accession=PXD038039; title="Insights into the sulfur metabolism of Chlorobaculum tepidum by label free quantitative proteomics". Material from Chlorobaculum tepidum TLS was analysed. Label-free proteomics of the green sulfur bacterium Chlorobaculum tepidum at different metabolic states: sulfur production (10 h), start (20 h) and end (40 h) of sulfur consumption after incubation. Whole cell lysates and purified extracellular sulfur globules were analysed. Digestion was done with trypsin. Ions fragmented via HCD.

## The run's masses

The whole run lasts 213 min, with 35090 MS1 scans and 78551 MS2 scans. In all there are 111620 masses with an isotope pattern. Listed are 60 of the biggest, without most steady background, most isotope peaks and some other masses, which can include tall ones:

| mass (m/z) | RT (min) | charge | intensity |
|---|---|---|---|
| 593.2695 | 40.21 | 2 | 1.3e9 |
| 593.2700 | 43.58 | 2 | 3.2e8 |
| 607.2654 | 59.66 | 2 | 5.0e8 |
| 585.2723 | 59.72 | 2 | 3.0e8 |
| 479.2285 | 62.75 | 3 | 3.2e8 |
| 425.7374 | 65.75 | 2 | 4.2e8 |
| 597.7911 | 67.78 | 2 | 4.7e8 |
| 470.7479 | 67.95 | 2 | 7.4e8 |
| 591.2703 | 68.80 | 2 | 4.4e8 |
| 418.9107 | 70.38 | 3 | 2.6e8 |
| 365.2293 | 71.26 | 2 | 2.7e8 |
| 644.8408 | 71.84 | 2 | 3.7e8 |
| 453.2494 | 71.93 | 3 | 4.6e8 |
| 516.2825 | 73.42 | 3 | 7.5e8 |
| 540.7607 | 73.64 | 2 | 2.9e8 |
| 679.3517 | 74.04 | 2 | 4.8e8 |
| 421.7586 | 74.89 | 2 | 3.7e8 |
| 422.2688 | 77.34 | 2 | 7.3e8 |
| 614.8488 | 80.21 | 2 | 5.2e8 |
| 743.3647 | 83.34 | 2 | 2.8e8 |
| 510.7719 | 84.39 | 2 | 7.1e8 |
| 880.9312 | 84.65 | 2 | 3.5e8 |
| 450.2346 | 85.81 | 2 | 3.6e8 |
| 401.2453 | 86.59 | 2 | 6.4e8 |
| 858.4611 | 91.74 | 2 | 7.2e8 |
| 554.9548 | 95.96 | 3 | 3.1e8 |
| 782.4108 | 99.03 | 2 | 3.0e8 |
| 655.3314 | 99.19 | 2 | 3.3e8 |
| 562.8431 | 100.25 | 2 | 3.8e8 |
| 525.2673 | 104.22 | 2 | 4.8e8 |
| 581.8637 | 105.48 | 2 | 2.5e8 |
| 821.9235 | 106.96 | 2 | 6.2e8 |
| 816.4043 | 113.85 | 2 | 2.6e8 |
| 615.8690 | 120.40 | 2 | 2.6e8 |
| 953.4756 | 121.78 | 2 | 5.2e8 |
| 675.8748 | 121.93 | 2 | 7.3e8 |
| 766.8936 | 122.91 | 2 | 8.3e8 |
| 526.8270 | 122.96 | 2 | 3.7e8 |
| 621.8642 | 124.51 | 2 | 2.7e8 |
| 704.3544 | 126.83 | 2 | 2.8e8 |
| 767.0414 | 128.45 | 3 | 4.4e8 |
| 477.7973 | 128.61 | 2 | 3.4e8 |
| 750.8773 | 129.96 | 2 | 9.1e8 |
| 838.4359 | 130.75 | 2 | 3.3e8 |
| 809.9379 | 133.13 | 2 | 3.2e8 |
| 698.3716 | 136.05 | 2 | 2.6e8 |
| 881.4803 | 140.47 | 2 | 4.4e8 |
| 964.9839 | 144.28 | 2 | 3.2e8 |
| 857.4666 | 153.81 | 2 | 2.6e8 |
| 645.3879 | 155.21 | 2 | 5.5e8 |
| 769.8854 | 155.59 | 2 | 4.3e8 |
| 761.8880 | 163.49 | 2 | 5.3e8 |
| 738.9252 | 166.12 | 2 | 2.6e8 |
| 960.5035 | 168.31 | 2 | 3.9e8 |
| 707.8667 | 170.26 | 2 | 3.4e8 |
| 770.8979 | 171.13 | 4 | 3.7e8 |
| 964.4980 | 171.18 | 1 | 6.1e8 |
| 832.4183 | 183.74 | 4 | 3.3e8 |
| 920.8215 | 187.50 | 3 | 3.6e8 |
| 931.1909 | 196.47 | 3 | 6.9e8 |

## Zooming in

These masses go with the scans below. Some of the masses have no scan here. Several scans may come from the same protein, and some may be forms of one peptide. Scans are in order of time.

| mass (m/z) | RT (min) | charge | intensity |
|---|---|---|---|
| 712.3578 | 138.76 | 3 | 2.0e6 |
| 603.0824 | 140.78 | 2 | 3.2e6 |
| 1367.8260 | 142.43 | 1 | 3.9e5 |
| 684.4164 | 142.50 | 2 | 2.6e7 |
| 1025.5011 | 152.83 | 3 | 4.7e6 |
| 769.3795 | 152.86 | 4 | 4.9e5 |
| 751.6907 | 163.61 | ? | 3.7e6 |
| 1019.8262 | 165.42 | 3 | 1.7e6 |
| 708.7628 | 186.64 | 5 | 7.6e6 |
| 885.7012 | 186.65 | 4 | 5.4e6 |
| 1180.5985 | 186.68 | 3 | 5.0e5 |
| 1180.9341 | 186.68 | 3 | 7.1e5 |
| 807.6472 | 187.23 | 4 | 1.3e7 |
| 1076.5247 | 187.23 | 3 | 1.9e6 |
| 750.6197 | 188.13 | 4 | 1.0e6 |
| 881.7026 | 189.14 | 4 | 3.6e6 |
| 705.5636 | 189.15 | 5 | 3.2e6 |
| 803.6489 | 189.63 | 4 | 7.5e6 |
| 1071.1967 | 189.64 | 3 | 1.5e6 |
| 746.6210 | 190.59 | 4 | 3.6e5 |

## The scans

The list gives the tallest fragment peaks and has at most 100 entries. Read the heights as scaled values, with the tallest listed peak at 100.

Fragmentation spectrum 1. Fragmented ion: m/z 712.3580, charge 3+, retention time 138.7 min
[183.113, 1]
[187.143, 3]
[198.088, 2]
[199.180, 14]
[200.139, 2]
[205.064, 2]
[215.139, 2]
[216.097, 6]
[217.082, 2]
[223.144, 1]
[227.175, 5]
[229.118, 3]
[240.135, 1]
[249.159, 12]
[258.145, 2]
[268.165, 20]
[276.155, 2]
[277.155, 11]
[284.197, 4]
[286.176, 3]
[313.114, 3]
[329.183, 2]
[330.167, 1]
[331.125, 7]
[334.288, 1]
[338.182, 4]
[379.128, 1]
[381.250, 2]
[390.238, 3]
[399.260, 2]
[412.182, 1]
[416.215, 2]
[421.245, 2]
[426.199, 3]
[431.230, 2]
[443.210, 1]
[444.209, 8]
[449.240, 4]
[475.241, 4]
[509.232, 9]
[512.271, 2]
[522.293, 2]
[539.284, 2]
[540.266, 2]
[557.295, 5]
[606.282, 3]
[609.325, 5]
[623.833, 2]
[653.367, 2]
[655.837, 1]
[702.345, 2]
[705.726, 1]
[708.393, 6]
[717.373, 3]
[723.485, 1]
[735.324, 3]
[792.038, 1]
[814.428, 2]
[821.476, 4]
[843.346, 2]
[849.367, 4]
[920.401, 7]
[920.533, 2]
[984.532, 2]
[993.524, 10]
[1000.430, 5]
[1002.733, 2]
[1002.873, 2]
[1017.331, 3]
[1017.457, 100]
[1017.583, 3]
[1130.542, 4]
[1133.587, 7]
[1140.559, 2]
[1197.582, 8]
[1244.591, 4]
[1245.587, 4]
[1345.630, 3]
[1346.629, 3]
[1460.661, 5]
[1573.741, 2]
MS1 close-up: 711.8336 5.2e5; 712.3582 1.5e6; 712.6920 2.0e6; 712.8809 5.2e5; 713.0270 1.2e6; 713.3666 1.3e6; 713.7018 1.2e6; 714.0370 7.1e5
Assignment: ATLYLLDTNIPANEMHYR
Probability: 99%
Protein: Glycogen phosphorylase family protein (CT1596, Q8KC30)
What each peak is: internal TL-CO (187.14) | internal TN-H2O (198.09) | internal TL (215.14) | internal TN (216.10) | internal DT (217.08) | internal LD (229.12) | internal LY-CO (249.16) | b3-H2O (268.17) | internal LY (277.16) | b3 (286.18) | internal DTN-H2O (313.11) | internal TNI (329.18) | internal LDT (330.17) | internal DTN (331.13) | y2 (338.18) | internal LYL (390.24) | internal PANE (412.18) | a4 (421.25) | b4-H2O (431.23) | internal LDTN (444.21) | b4 (449.24) | y3 (475.24) | y8²⁺ (509.23) | y4 (606.28) | y5 (735.32) | y6 (849.37) | y7 (920.40) | y8-NH3 (1000.43) | y8 (1017.46) | y9 (1130.54) | y10 (1244.59) | y10 M+1 (1245.59) | y11 (1345.63) | y11 M+1 (1346.63) | y12 (1460.66) | y13 (1573.74)
Probable second peptide in the scan: ILGM(ox)GDIVSFVEK/2 at m/z 712.38, with b2 (227.18) | y2 (276.16) | b3 (284.20) | y4 (522.29) | y5 (609.33) | y6 (708.39) | y7 (821.48) | y9 (993.52) | y10 (1140.56) | y11 (1197.58)

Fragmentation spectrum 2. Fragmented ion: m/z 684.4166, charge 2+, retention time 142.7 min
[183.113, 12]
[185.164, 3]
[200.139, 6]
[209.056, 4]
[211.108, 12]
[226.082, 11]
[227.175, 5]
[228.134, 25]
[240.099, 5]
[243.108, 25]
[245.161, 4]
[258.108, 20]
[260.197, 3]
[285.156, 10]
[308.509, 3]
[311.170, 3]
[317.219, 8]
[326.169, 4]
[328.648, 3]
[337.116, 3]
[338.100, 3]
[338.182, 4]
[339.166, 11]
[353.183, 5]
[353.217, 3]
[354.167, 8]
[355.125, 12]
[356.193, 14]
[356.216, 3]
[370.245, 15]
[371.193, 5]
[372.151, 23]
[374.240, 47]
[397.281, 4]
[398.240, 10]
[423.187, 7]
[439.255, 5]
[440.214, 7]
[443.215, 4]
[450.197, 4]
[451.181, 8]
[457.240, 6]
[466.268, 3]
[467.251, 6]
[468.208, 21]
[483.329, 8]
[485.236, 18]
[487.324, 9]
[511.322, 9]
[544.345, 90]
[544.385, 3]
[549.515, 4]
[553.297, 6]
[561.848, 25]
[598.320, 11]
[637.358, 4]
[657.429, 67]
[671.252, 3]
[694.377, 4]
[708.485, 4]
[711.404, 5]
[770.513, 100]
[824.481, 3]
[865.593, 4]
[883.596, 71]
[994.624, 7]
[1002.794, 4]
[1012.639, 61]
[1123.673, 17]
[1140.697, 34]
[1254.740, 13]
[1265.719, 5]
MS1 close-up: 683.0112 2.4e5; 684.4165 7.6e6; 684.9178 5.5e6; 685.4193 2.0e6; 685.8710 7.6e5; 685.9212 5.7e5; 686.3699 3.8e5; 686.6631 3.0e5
Assignment: INQEILLGIGGIK
Probability: 99%
Protein: Glycogen phosphorylase family protein (CT1596, Q8KC30)
What each peak is: a2 (200.14) | b2-NH3 (211.11) | internal IL (227.18) | b2 (228.13) | internal QE-H2O (240.10) | internal NQ (243.11) | internal QE (258.11) | y2 (260.20) | internal GIGG (285.16) | y3 (317.22) | b3-H2O (338.18) | b3-NH3 (339.17) | internal QEI-H2O (353.18) | b3 (356.19) | internal EIL (356.22) | internal QEI (371.19) | internal NQE (372.15) | y4 (374.24) | internal ILLG (397.28) | a4 (457.24) | b4-NH3 (468.21) | b4 (485.24) | y5 (487.32) | y6 (544.35) | y11-H2O²⁺ (561.85) | b5 (598.32) | y7 (657.43) | b6-NH3 (694.38) | b6 (711.40) | y8 (770.51) | b7 (824.48) | y9 (883.60) | y10-H2O (994.62) | y10 (1012.64) | y11-NH3 (1123.67) | y11 (1140.70) | y12 (1254.74)

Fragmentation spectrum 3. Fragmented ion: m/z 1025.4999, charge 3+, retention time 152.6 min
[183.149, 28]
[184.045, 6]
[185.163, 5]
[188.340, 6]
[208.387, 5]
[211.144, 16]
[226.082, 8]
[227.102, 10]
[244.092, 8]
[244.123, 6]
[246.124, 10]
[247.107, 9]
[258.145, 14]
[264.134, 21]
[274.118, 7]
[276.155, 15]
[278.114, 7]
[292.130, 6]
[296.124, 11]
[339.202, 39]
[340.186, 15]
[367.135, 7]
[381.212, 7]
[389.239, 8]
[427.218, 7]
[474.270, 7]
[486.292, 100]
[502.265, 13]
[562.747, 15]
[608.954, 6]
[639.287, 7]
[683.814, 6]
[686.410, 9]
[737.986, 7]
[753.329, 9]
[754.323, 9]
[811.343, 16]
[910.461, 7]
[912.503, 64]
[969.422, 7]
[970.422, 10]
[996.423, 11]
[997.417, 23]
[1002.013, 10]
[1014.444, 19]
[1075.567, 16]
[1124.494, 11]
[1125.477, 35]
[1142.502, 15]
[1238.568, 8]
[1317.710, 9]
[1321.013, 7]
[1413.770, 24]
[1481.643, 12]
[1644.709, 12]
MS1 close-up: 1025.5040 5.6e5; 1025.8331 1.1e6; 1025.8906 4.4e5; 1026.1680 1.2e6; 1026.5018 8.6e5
Assignment: QYLNHDGWQIENYPLQYPESLPIEK
Probability: 99%
Protein: Glycogen phosphorylase family protein (CT1596, Q8KC30)
What each peak is: internal PL-CO (183.15) | internal PL (211.14) | internal EN-H2O (226.08) | internal PE (227.10) | internal EN (244.09) | y2-H2O (258.15) | a2 (264.13) | b2-H2O (274.12) | y2 (276.16) | internal NY (278.11) | b2 (292.13) | internal PLQ (339.20) | internal PIE (340.19) | internal NHD (367.14) | y3 (389.24) | internal PESL (427.22) | y4 (486.29) | internal YPLQ (502.27) | b9-H2O²⁺ (562.75) | b5-NH3 (639.29) | b11-H2O²⁺ (683.81) | y6 (686.41) | b6-H2O (753.33) | b6-NH3 (754.32) | b7-NH3 (811.34) | y15²⁺ (910.46) | y8 (912.50) | b8-NH3 (997.42) | b8 (1014.44) | y9 (1075.57) | b9-H2O (1124.49) | b9-NH3 (1125.48) | b9 (1142.50) | b20²⁺ (1238.57) | y12 (1413.77) | b12-NH3 (1481.64) | b13-NH3 (1644.71)

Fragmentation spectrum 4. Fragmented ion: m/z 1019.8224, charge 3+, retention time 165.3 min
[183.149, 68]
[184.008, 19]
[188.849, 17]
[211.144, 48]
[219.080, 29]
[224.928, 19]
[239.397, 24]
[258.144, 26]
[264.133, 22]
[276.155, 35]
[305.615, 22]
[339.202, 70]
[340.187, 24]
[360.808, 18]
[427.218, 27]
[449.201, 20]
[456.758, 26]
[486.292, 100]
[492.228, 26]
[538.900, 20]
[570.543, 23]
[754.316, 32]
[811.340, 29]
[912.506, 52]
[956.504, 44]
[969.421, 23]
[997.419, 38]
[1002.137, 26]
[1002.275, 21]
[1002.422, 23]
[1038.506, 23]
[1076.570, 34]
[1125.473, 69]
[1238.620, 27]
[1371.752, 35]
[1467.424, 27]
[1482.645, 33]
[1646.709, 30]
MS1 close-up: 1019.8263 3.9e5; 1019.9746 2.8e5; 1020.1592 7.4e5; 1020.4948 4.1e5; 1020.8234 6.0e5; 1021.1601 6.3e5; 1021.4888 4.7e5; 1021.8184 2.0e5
Compared with scan 3, the neutral mass is about 17.03 Da lighter. The peaks in common include that scan's y2, y4 and y8. Shifted by that mass: that scan's b8 to 997.42, b9 to 1125.47.
Assignment: (pyro)-QYLNHDGWQIENYPLQYPESLPIEK
Probability: 90%
Protein: Glycogen phosphorylase family protein (CT1596, Q8KC30)
What each peak is: y2-H2O (258.14) | y2 (276.16) | internal PLQ (339.20) | internal PIE (340.19) | internal PESL (427.22) | y8²⁺ (456.76) | y4 (486.29) | b6 (754.32) | b7 (811.34) | y8 (912.51) | a8 (969.42) | b8 (997.42) | b9 (1125.47)

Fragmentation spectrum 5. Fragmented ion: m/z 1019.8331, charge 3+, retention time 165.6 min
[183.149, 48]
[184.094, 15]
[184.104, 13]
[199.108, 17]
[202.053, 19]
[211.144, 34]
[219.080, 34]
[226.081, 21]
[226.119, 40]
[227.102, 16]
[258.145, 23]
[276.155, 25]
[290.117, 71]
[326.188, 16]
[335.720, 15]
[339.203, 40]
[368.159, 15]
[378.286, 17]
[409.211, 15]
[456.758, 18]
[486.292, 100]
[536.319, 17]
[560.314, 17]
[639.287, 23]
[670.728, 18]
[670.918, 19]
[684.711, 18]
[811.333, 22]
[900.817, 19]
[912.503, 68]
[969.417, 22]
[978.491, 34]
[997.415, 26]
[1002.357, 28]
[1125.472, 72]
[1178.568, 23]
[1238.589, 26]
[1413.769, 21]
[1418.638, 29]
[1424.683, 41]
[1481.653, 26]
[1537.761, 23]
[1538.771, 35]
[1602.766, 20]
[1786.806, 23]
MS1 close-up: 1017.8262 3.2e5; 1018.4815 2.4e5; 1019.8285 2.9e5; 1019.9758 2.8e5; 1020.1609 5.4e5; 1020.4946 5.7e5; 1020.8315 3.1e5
Same precursor as scan 4 and at about the same time. Recurring here: that scan's b7, b8, b9, y2, y4, y8 and y8²⁺.
Assignment: (pyro)-QYLNHDGWQIENYPLQYPESLPIEK
Probability: 90%
Protein: Glycogen phosphorylase family protein (CT1596, Q8KC30)
What each peak is: y2-H2O (258.15) | y2 (276.16) | internal PLQ (339.20) | y8²⁺ (456.76) | y4 (486.29) | b5 (639.29) | b7 (811.33) | y8 (912.50) | a8 (969.42) | b8 (997.42) | b9 (1125.47) | y12 (1413.77) | b12 (1481.65)

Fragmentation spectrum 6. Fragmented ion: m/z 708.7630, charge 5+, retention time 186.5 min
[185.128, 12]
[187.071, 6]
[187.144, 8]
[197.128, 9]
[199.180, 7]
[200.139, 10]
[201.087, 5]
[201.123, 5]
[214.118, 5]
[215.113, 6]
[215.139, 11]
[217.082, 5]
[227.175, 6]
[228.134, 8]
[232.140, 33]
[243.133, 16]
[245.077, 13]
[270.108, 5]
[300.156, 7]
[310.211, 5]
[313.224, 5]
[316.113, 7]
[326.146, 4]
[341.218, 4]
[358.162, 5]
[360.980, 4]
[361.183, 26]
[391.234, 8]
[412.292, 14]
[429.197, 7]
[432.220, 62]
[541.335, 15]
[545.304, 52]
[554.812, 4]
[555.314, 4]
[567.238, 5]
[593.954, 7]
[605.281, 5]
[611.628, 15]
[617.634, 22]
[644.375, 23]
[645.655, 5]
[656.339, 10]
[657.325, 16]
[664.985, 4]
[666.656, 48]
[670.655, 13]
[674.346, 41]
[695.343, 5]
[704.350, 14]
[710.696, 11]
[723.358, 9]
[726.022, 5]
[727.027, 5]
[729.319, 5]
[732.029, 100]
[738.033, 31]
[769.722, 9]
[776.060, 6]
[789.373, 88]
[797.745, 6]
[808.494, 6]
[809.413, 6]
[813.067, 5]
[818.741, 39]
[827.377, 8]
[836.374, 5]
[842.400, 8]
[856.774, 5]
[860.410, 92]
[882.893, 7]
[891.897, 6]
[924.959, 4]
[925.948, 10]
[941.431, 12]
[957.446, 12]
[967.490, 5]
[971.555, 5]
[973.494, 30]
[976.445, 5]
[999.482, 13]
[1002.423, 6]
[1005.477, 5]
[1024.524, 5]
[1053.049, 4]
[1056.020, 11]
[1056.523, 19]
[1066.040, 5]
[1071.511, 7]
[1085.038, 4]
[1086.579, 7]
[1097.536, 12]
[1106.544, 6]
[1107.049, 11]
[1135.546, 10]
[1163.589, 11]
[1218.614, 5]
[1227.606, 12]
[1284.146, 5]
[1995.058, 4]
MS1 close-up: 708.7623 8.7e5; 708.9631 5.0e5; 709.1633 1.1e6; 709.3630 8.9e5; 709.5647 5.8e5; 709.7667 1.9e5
Assignment: ALKVEPAVYHM(ox)NEGHSAFLTLELLADELAEGR
Probability: 99%
Protein: Glycogen phosphorylase family protein (CT1596, Q8KC30)
What each peak is: b2 (185.13) | internal EG (187.07) | internal LT-CO (187.14) | internal LT-H2O (197.13) | internal LL-CO (199.18) | internal AE (201.09) | y2-NH3 (215.11) | internal LT (215.14) | internal DE-CO (217.08) | internal LL (227.18) | y2 (232.14) | internal LE (243.13) | internal DE (245.08) | internal LAD (300.16) | b3 (313.22) | internal ADE (316.11) | internal DEL (358.16) | y3 (361.18) | b4 (412.29) | internal LADE (429.20) | y4 (432.22) | b5 (541.34) | y5 (545.30) | b10²⁺ (554.81) | b10²⁺ M+1 (555.31) | b16³⁺ (593.95) | b17³⁺ (617.63) | y6-H2O (656.34) | y6-NH3 (657.33) | b18³⁺ (666.66) | y6 (674.35) | b19³⁺ (704.35) | b20³⁺ (738.03) | y7 (789.37) | b8 (808.49) | b22³⁺ (818.74) | y8-H2O (842.40) | y8 (860.41) | b17²⁺ (925.95) | b9 (971.56) | y9 (973.49) | b18²⁺ (999.48) | b19²⁺ (1056.02) | b19²⁺ M+1 (1056.52) | y10 (1086.58) | b20-H2O²⁺ (1097.54) | b20²⁺ (1106.54) | b20²⁺ M+1 (1107.05) | b22-H2O²⁺ (1218.61) | b22²⁺ (1227.61) | b23²⁺ (1284.15)

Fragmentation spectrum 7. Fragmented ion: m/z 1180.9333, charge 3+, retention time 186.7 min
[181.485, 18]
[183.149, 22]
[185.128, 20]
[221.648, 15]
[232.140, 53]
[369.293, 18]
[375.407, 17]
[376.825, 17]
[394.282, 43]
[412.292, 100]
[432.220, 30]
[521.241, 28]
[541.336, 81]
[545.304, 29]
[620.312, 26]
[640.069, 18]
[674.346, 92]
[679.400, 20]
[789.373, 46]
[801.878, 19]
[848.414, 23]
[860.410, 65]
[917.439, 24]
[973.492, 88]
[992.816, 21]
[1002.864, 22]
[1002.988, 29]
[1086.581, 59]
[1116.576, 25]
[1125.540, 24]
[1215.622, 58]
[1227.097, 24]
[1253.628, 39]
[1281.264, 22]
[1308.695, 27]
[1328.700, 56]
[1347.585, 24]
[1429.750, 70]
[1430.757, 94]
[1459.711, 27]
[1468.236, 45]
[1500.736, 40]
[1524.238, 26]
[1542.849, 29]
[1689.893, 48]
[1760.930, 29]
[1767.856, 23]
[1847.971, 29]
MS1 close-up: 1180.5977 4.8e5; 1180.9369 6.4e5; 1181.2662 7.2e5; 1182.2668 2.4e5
Assignment: ALKVEPAVYHM(ox)NEGHSAFLTLELLADELAEGR picked at isotope +1
Probability: 85%
Lower-ranked matches: ALKVEPAVYHM(ox)N(deam)EGHSAFLTLELLADELAEGR, probability 10%
A deamidated peptide is hard to tell from a heavier isotope of the unmodified one.
Protein: Glycogen phosphorylase family protein (CT1596, Q8KC30)
What each peak is (best match): b2 (185.13) | y2 (232.14) | b4-H2O (394.28) | b4 (412.29) | y4 (432.22) | b5 (541.34) | y5 (545.30) | y6 (674.35) | y7 (789.37) | y8 (860.41) | b17-NH3²⁺ (917.44) | y9 (973.49) | y10 (1086.58) | y11 (1215.62) | y12 (1328.70) | y13 (1429.75) | y13 M+1 (1430.76) | y14 (1542.85) | y15 (1689.89) | y16 (1760.93) | y17 (1847.97)

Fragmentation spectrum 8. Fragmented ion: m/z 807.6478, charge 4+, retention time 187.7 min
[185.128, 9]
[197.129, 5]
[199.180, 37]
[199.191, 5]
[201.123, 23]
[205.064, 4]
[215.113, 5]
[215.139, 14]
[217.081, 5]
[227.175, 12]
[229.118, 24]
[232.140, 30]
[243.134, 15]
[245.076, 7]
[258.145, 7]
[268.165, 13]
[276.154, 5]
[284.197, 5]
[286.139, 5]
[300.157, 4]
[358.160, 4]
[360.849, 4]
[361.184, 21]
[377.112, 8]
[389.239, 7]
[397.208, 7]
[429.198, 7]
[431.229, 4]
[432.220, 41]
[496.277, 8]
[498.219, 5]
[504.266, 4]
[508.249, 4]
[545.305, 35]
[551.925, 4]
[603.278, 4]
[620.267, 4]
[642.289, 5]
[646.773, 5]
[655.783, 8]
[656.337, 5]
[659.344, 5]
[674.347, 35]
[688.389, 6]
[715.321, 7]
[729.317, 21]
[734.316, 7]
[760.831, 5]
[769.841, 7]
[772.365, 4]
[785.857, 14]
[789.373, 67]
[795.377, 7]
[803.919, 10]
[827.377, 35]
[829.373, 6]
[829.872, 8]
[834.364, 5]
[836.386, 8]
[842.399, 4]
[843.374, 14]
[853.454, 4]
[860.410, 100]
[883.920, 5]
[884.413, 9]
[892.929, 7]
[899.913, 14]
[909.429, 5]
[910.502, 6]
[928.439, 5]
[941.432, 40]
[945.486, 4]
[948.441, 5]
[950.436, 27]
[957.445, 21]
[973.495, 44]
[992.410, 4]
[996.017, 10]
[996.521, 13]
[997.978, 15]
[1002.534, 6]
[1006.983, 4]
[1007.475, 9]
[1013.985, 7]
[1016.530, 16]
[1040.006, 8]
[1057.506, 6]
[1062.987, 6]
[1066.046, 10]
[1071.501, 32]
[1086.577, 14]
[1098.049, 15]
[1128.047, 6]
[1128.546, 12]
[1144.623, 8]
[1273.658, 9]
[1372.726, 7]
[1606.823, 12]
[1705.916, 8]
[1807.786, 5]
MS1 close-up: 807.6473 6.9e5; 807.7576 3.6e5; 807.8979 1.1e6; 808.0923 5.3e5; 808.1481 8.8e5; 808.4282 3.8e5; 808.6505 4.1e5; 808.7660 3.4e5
Compared with scan 6, the neutral mass is about 312.22 Da lighter. Shared peaks include scan 6's y3, y4, y5, y6, y7, y8, y9 and y10. Shifted by that mass, divided by the ion's charge: that scan's b5 to 229.12 (b2 here), b8 to 496.28 (b5 here), b9 to 659.34 (b6 here), b17²⁺ to 769.84 (b14²⁺ here), b18²⁺ to 843.37 (b15²⁺ here).
Assignment: VEPAVYHM(ox)NEGHSAFLTLELLADELAEGR
Probability: 99%
Protein: Glycogen phosphorylase family protein (CT1596, Q8KC30)
What each peak is: internal LA (185.13) | internal LT-H2O (197.13) | internal LL-CO (199.18) | a2 (201.12) | y2-NH3 (215.11) | internal LT (215.14) | internal DE-CO (217.08) | internal LL (227.18) | b2 (229.12) | y2 (232.14) | internal LE (243.13) | internal DE (245.08) | internal PAV (268.17) | internal LAD (300.16) | internal DEL (358.16) | y3 (361.18) | b4 (397.21) | internal LADE (429.20) | internal PAVY (431.23) | y4 (432.22) | b5 (496.28) | y5 (545.31) | y6-H2O (656.34) | b6 (659.34) | y6 (674.35) | internal PAVYHM(ox) (715.32) | b13²⁺ (734.32) | b14-H2O²⁺ (760.83) | b14²⁺ (769.84) | y7 (789.37) | b15-H2O²⁺ (834.36) | y8-H2O (842.40) | b15²⁺ (843.37) | y8 (860.41) | b16²⁺ (899.91) | b17-H2O²⁺ (941.43) | b17²⁺ (950.44) | y9 (973.50) | b18-H2O²⁺ (997.98) | b18²⁺ (1006.98) | b19-NH3²⁺ (1062.99) | b19²⁺ (1071.50) | y10 (1086.58) | b20²⁺ (1128.05) | b20²⁺ M+1 (1128.55)

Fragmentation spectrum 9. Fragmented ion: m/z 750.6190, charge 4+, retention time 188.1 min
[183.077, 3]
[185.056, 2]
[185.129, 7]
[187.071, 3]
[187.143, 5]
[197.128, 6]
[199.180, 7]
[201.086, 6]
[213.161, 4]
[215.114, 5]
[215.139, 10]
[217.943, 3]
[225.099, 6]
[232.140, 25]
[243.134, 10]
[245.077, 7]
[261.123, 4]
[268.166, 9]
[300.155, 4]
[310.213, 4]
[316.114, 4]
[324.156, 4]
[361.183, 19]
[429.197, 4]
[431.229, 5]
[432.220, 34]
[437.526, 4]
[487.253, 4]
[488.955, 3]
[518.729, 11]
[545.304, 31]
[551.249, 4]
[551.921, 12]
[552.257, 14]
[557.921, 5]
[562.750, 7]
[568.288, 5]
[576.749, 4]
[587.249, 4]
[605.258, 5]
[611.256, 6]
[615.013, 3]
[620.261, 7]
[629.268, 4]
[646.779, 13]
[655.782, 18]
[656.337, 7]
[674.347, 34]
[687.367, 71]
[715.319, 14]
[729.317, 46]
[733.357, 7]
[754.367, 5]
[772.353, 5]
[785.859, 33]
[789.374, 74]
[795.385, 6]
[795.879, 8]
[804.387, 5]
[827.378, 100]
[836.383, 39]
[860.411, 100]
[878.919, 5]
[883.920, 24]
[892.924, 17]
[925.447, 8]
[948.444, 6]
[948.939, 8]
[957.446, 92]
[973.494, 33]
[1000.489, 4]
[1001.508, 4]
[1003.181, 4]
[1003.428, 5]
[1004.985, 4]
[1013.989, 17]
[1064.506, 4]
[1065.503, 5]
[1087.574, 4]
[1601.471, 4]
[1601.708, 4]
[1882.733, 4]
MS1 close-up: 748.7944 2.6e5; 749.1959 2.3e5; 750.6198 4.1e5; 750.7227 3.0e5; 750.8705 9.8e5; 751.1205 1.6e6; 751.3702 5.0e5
Relative to scan 8, this peptide measures about 228.12 Da lighter. Recurring here: that scan's y2, y3, y4, y5, y6, y7, y8 and y9. Moved by the same mass, divided by the ion's charge: scan 8's b5 to 268.17 (b3 here), b6 to 431.23 (b4 here), b13²⁺ to 620.26 (b11²⁺ here), b14²⁺ to 655.78 (b12²⁺ here), b15²⁺ to 729.32 (b13²⁺ here).
Assignment: PAVYHM(ox)NEGHSAFLTLELLADELAEGR
Probability: 98%
Protein: Glycogen phosphorylase family protein (CT1596, Q8KC30)
What each peak is: internal AE-H2O (183.08) | internal LA (185.13) | internal EG (187.07) | internal LT-CO (187.14) | internal LT-H2O (197.13) | internal AE (201.09) | y2-NH3 (215.11) | internal LT (215.14) | internal HS (225.10) | y2 (232.14) | internal LE (243.13) | internal DE (245.08) | b3 (268.17) | internal LAD (300.16) | internal ADE (316.11) | y3 (361.18) | internal LADE (429.20) | b4 (431.23) | y4 (432.22) | b12³⁺ (437.53) | y9²⁺ (487.25) | y5 (545.30) | b15³⁺ (557.92) | b5 (568.29) | b10²⁺ (576.75) | b11-H2O²⁺ (611.26) | b11²⁺ (620.26) | b12-H2O²⁺ (646.78) | b12²⁺ (655.78) | y6-H2O (656.34) | y6 (674.35) | b6 (715.32) | b13²⁺ (729.32) | y7-NH3 (772.35) | b14²⁺ (785.86) | y7 (789.37) | b15-H2O²⁺ (827.38) | b15²⁺ (836.38) | y8 (860.41) | b16-H2O²⁺ (883.92) | b16²⁺ (892.92) | b17-H2O²⁺ (948.44) | b17-NH3²⁺ (948.94) | b17²⁺ (957.45) | y9 (973.49) | prec³⁺ (1000.49) | b18-H2O²⁺ (1004.99) | b18²⁺ (1013.99)

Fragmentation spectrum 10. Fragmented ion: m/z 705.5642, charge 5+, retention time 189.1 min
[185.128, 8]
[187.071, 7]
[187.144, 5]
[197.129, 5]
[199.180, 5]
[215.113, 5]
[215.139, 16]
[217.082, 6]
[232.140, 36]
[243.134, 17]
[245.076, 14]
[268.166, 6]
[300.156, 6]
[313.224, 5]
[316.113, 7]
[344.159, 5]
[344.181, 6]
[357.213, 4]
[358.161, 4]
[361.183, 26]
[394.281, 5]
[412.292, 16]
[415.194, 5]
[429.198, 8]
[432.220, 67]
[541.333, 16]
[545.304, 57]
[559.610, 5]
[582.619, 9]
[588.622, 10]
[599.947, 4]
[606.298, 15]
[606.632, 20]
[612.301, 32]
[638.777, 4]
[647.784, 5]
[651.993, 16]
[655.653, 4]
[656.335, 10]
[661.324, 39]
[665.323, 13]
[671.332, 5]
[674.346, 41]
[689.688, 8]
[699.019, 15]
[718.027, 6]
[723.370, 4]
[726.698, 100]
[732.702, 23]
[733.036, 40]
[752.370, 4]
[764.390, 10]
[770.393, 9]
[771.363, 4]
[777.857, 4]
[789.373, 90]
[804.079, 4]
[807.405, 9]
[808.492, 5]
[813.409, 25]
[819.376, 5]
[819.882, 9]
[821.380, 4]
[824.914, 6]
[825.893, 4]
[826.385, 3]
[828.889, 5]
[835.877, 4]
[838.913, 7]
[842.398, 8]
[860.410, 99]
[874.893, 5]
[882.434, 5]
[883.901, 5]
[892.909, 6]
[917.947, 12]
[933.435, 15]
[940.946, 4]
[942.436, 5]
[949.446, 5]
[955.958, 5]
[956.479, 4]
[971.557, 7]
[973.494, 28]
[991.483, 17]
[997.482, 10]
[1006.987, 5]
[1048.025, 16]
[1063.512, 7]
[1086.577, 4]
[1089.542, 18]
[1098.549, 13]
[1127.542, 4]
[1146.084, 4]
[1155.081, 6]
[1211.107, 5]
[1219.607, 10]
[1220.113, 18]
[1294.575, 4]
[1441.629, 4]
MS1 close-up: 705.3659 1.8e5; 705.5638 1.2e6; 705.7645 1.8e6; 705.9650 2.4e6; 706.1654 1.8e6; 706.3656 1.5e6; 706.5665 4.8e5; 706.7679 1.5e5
Compared with scan 6, this peptide measures about 15.99 Da lighter. Shared peaks include that scan's y3, y4, y5, y6, y7, y8, y9 and y10. Shifted by that mass, divided by the ion's charge: that scan's b16³⁺ to 588.62, b17²⁺ to 917.95, b17³⁺ to 612.30, b18²⁺ to 991.48, b18³⁺ to 661.32.
Assignment: ALKVEPAVYHMNEGHSAFLTLELLADELAEGR
Probability: 99%
Protein: Glycogen phosphorylase family protein (CT1596, Q8KC30)
What each peak is: b2 (185.13) | internal EG (187.07) | internal LT-CO (187.14) | internal LT-H2O (197.13) | y2-NH3 (215.11) | internal LT (215.14) | internal DE-CO (217.08) | y2 (232.14) | internal LE (243.13) | internal DE (245.08) | internal PAV (268.17) | internal LAD (300.16) | b3 (313.22) | internal ADE (316.11) | y3-NH3 (344.16) | internal TLE (344.18) | internal KVE (357.21) | internal DEL (358.16) | y3 (361.18) | b4-H2O (394.28) | b4 (412.29) | y4-NH3 (415.19) | internal LADE (429.20) | y4 (432.22) | b5 (541.33) | y5 (545.30) | b15³⁺ (559.61) | b16³⁺ (588.62) | b17³⁺ (612.30) | y6-H2O (656.34) | b18³⁺ (661.32) | y6 (674.35) | b19³⁺ (699.02) | b20³⁺ (732.70) | b20³⁺ M+1 (733.04) | y7-H2O (771.36) | y7 (789.37) | b8 (808.49) | b22³⁺ (813.41) | b15²⁺ (838.91) | y8-H2O (842.40) | y8 (860.41) | b16²⁺ (882.43) | b17²⁺ (917.95) | b9 (971.56) | y9 (973.49) | b18²⁺ (991.48) | b19²⁺ (1048.03) | y10 (1086.58) | b20-H2O²⁺ (1089.54) | b20²⁺ (1098.55) | b21-H2O²⁺ (1146.08) | b21²⁺ (1155.08) | b22-NH3²⁺ (1211.11) | b22²⁺ (1219.61) | b22²⁺ M+1 (1220.11)

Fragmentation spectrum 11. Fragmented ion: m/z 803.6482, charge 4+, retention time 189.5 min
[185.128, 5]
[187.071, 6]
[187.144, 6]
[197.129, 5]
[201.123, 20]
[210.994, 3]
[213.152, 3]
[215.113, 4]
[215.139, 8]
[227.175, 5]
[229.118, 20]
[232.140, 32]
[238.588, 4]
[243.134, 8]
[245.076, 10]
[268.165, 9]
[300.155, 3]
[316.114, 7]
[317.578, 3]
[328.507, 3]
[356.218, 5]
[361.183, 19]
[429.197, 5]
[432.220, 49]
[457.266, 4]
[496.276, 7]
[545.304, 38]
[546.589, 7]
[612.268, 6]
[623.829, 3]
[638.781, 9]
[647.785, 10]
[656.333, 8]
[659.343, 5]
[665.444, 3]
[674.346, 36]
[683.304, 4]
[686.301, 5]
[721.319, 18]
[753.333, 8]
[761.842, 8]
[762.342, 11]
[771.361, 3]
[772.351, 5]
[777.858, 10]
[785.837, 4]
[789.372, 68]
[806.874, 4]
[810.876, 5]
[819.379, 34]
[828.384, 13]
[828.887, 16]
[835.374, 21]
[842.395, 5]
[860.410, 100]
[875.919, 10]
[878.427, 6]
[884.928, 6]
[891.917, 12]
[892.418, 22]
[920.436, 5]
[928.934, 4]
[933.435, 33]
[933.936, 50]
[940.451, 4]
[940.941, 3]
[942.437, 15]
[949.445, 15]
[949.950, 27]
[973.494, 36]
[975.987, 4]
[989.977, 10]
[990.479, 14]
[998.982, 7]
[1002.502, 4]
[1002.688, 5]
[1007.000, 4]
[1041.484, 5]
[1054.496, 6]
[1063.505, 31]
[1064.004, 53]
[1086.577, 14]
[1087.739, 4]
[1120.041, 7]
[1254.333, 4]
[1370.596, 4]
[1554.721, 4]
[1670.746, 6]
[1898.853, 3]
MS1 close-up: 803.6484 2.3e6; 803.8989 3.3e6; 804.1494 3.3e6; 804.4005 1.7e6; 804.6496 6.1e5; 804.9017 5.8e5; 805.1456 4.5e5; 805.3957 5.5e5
Compared with scan 8, this peptide measures about 16.00 Da lighter. The peaks in common include that scan's y3, y4, y5, y6, y7, y8, y9 and y10. Shifted by that mass, divided by the ion's charge: that scan's b14²⁺ to 761.84, b15²⁺ to 835.37, b16²⁺ to 891.92, b17²⁺ to 942.44, b18²⁺ to 998.98.
Assignment: VEPAVYHMNEGHSAFLTLELLADELAEGR
Probability: 99%
Protein: Glycogen phosphorylase family protein (CT1596, Q8KC30)
What each peak is: internal LA (185.13) | internal EG (187.07) | internal LT-CO (187.14) | internal LT-H2O (197.13) | a2 (201.12) | y2-NH3 (215.11) | internal LT (215.14) | internal LL (227.18) | b2 (229.12) | y2 (232.14) | internal LE (243.13) | internal DE (245.08) | internal PAV (268.17) | internal LAD (300.16) | internal ADE (316.11) | internal LEL (356.22) | y3 (361.18) | internal LADE (429.20) | y4 (432.22) | internal LTLE (457.27) | b5 (496.28) | y5 (545.30) | y6-H2O (656.33) | b6 (659.34) | y6 (674.35) | b14-NH3²⁺ (753.33) | b14²⁺ (761.84) | b14²⁺ M+1 (762.34) | y7-H2O (771.36) | y7-NH3 (772.35) | y7 (789.37) | b15²⁺ (835.37) | y8-H2O (842.40) | y8 (860.41) | b16²⁺ (891.92) | b16²⁺ M+1 (892.42) | b17-H2O²⁺ (933.44) | b17-NH3²⁺ (933.94) | b17²⁺ (942.44) | y9 (973.49) | b18-H2O²⁺ (989.98) | b18-H2O²⁺ M+1 (990.48) | b18²⁺ (998.98) | b9 (1041.48) | b19-H2O²⁺ (1054.50) | b19²⁺ (1063.51) | b19²⁺ M+1 (1064.00) | y10 (1086.58) | b20²⁺ (1120.04)

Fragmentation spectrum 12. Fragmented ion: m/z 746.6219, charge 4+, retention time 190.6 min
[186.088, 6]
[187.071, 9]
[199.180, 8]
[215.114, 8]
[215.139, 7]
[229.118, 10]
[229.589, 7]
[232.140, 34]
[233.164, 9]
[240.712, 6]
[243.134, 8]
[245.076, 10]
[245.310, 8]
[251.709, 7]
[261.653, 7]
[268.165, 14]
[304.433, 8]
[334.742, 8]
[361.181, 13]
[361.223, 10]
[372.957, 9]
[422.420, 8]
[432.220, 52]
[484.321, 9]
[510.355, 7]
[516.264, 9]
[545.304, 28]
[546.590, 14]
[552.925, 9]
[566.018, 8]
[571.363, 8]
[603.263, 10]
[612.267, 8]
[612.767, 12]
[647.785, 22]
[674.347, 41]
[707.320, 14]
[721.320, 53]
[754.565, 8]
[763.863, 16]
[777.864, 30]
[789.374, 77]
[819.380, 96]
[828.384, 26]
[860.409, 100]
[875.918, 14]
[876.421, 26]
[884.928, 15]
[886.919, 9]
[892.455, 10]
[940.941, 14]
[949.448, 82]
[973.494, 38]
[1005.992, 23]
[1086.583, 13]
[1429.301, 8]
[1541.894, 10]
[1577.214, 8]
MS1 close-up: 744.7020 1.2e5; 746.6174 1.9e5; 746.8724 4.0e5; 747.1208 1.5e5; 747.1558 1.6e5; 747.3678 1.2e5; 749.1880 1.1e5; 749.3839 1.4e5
Against scan 9, this peptide measures about 15.99 Da lighter. The peaks in common include scan 9's y2, y3, y4, y5, y6, y7, y8 and y9. Shifted by that mass, divided by the ion's charge: that scan's b11²⁺ to 612.27, b12²⁺ to 647.79, b13²⁺ to 721.32, b14²⁺ to 777.86, b15²⁺ to 828.38.
Assignment: PAVYHMNEGHSAFLTLELLADELAEGR
Probability: 99%
Protein: Glycogen phosphorylase family protein (CT1596, Q8KC30)
What each peak is: internal EG (187.07) | y2-NH3 (215.11) | internal LT (215.14) | y2 (232.14) | internal LE (243.13) | internal DE (245.08) | b3 (268.17) | y3 (361.18) | y4 (432.22) | y5 (545.30) | b11-H2O²⁺ (603.26) | b11²⁺ (612.27) | b12²⁺ (647.79) | y6 (674.35) | b13²⁺ (721.32) | b14²⁺ (777.86) | y7 (789.37) | b15-H2O²⁺ (819.38) | b15²⁺ (828.38) | y8 (860.41) | b16-H2O²⁺ (875.92) | b16-NH3²⁺ (876.42) | b16²⁺ (884.93) | b17-NH3²⁺ (940.94) | b17²⁺ (949.45) | y9 (973.49) | b18²⁺ (1005.99) | y10 (1086.58)

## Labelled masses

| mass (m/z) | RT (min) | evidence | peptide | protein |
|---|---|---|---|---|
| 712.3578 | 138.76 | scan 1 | ATLYLLDTNIPANEMHYR | Glycogen phosphorylase family protein (Q8KC30) |
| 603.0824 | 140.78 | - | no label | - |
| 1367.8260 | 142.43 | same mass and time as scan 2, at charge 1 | INQEILLGIGGIK | Glycogen phosphorylase family protein (Q8KC30) |
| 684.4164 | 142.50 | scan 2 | INQEILLGIGGIK | Glycogen phosphorylase family protein (Q8KC30) |
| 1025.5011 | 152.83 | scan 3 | QYLNHDGWQIENYPLQYPESLPIEK | Glycogen phosphorylase family protein (Q8KC30) |
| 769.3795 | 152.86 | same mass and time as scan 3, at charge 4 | QYLNHDGWQIENYPLQYPESLPIEK | Glycogen phosphorylase family protein (Q8KC30) |
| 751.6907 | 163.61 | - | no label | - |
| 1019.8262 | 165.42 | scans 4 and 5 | (pyro)-QYLNHDGWQIENYPLQYPESLPIEK | Glycogen phosphorylase family protein (Q8KC30) |
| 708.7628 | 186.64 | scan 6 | ALKVEPAVYHM(ox)NEGHSAFLTLELLADELAEGR | Glycogen phosphorylase family protein (Q8KC30) |
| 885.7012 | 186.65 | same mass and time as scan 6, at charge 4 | ALKVEPAVYHM(ox)NEGHSAFLTLELLADELAEGR | Glycogen phosphorylase family protein (Q8KC30) |
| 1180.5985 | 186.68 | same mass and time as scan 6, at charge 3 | ALKVEPAVYHM(ox)NEGHSAFLTLELLADELAEGR | Glycogen phosphorylase family protein (Q8KC30) |
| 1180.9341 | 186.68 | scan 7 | ALKVEPAVYHM(ox)NEGHSAFLTLELLADELAEGR picked at isotope +1 | Glycogen phosphorylase family protein (Q8KC30) |
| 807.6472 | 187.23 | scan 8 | VEPAVYHM(ox)NEGHSAFLTLELLADELAEGR | Glycogen phosphorylase family protein (Q8KC30) |
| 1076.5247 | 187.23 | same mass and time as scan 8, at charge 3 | VEPAVYHM(ox)NEGHSAFLTLELLADELAEGR | Glycogen phosphorylase family protein (Q8KC30) |
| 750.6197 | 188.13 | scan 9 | PAVYHM(ox)NEGHSAFLTLELLADELAEGR | Glycogen phosphorylase family protein (Q8KC30) |
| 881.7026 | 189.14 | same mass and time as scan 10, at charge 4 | ALKVEPAVYHMNEGHSAFLTLELLADELAEGR | Glycogen phosphorylase family protein (Q8KC30) |
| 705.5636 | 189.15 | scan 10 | ALKVEPAVYHMNEGHSAFLTLELLADELAEGR | Glycogen phosphorylase family protein (Q8KC30) |
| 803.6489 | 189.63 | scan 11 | VEPAVYHMNEGHSAFLTLELLADELAEGR | Glycogen phosphorylase family protein (Q8KC30) |
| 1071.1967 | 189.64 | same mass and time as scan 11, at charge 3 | VEPAVYHMNEGHSAFLTLELLADELAEGR | Glycogen phosphorylase family protein (Q8KC30) |
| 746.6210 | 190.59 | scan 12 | PAVYHMNEGHSAFLTLELLADELAEGR | Glycogen phosphorylase family protein (Q8KC30) |

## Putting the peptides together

- Scans 1, 2, 3, 4, 5, 6, 7, 8, 9, 10, 11 and 12: 6 peptides of Glycogen phosphorylase family protein (CT1596, Q8KC30). These scans cover residues 148-172, 204-221, 236-248 and 252-283 of its 707 residues.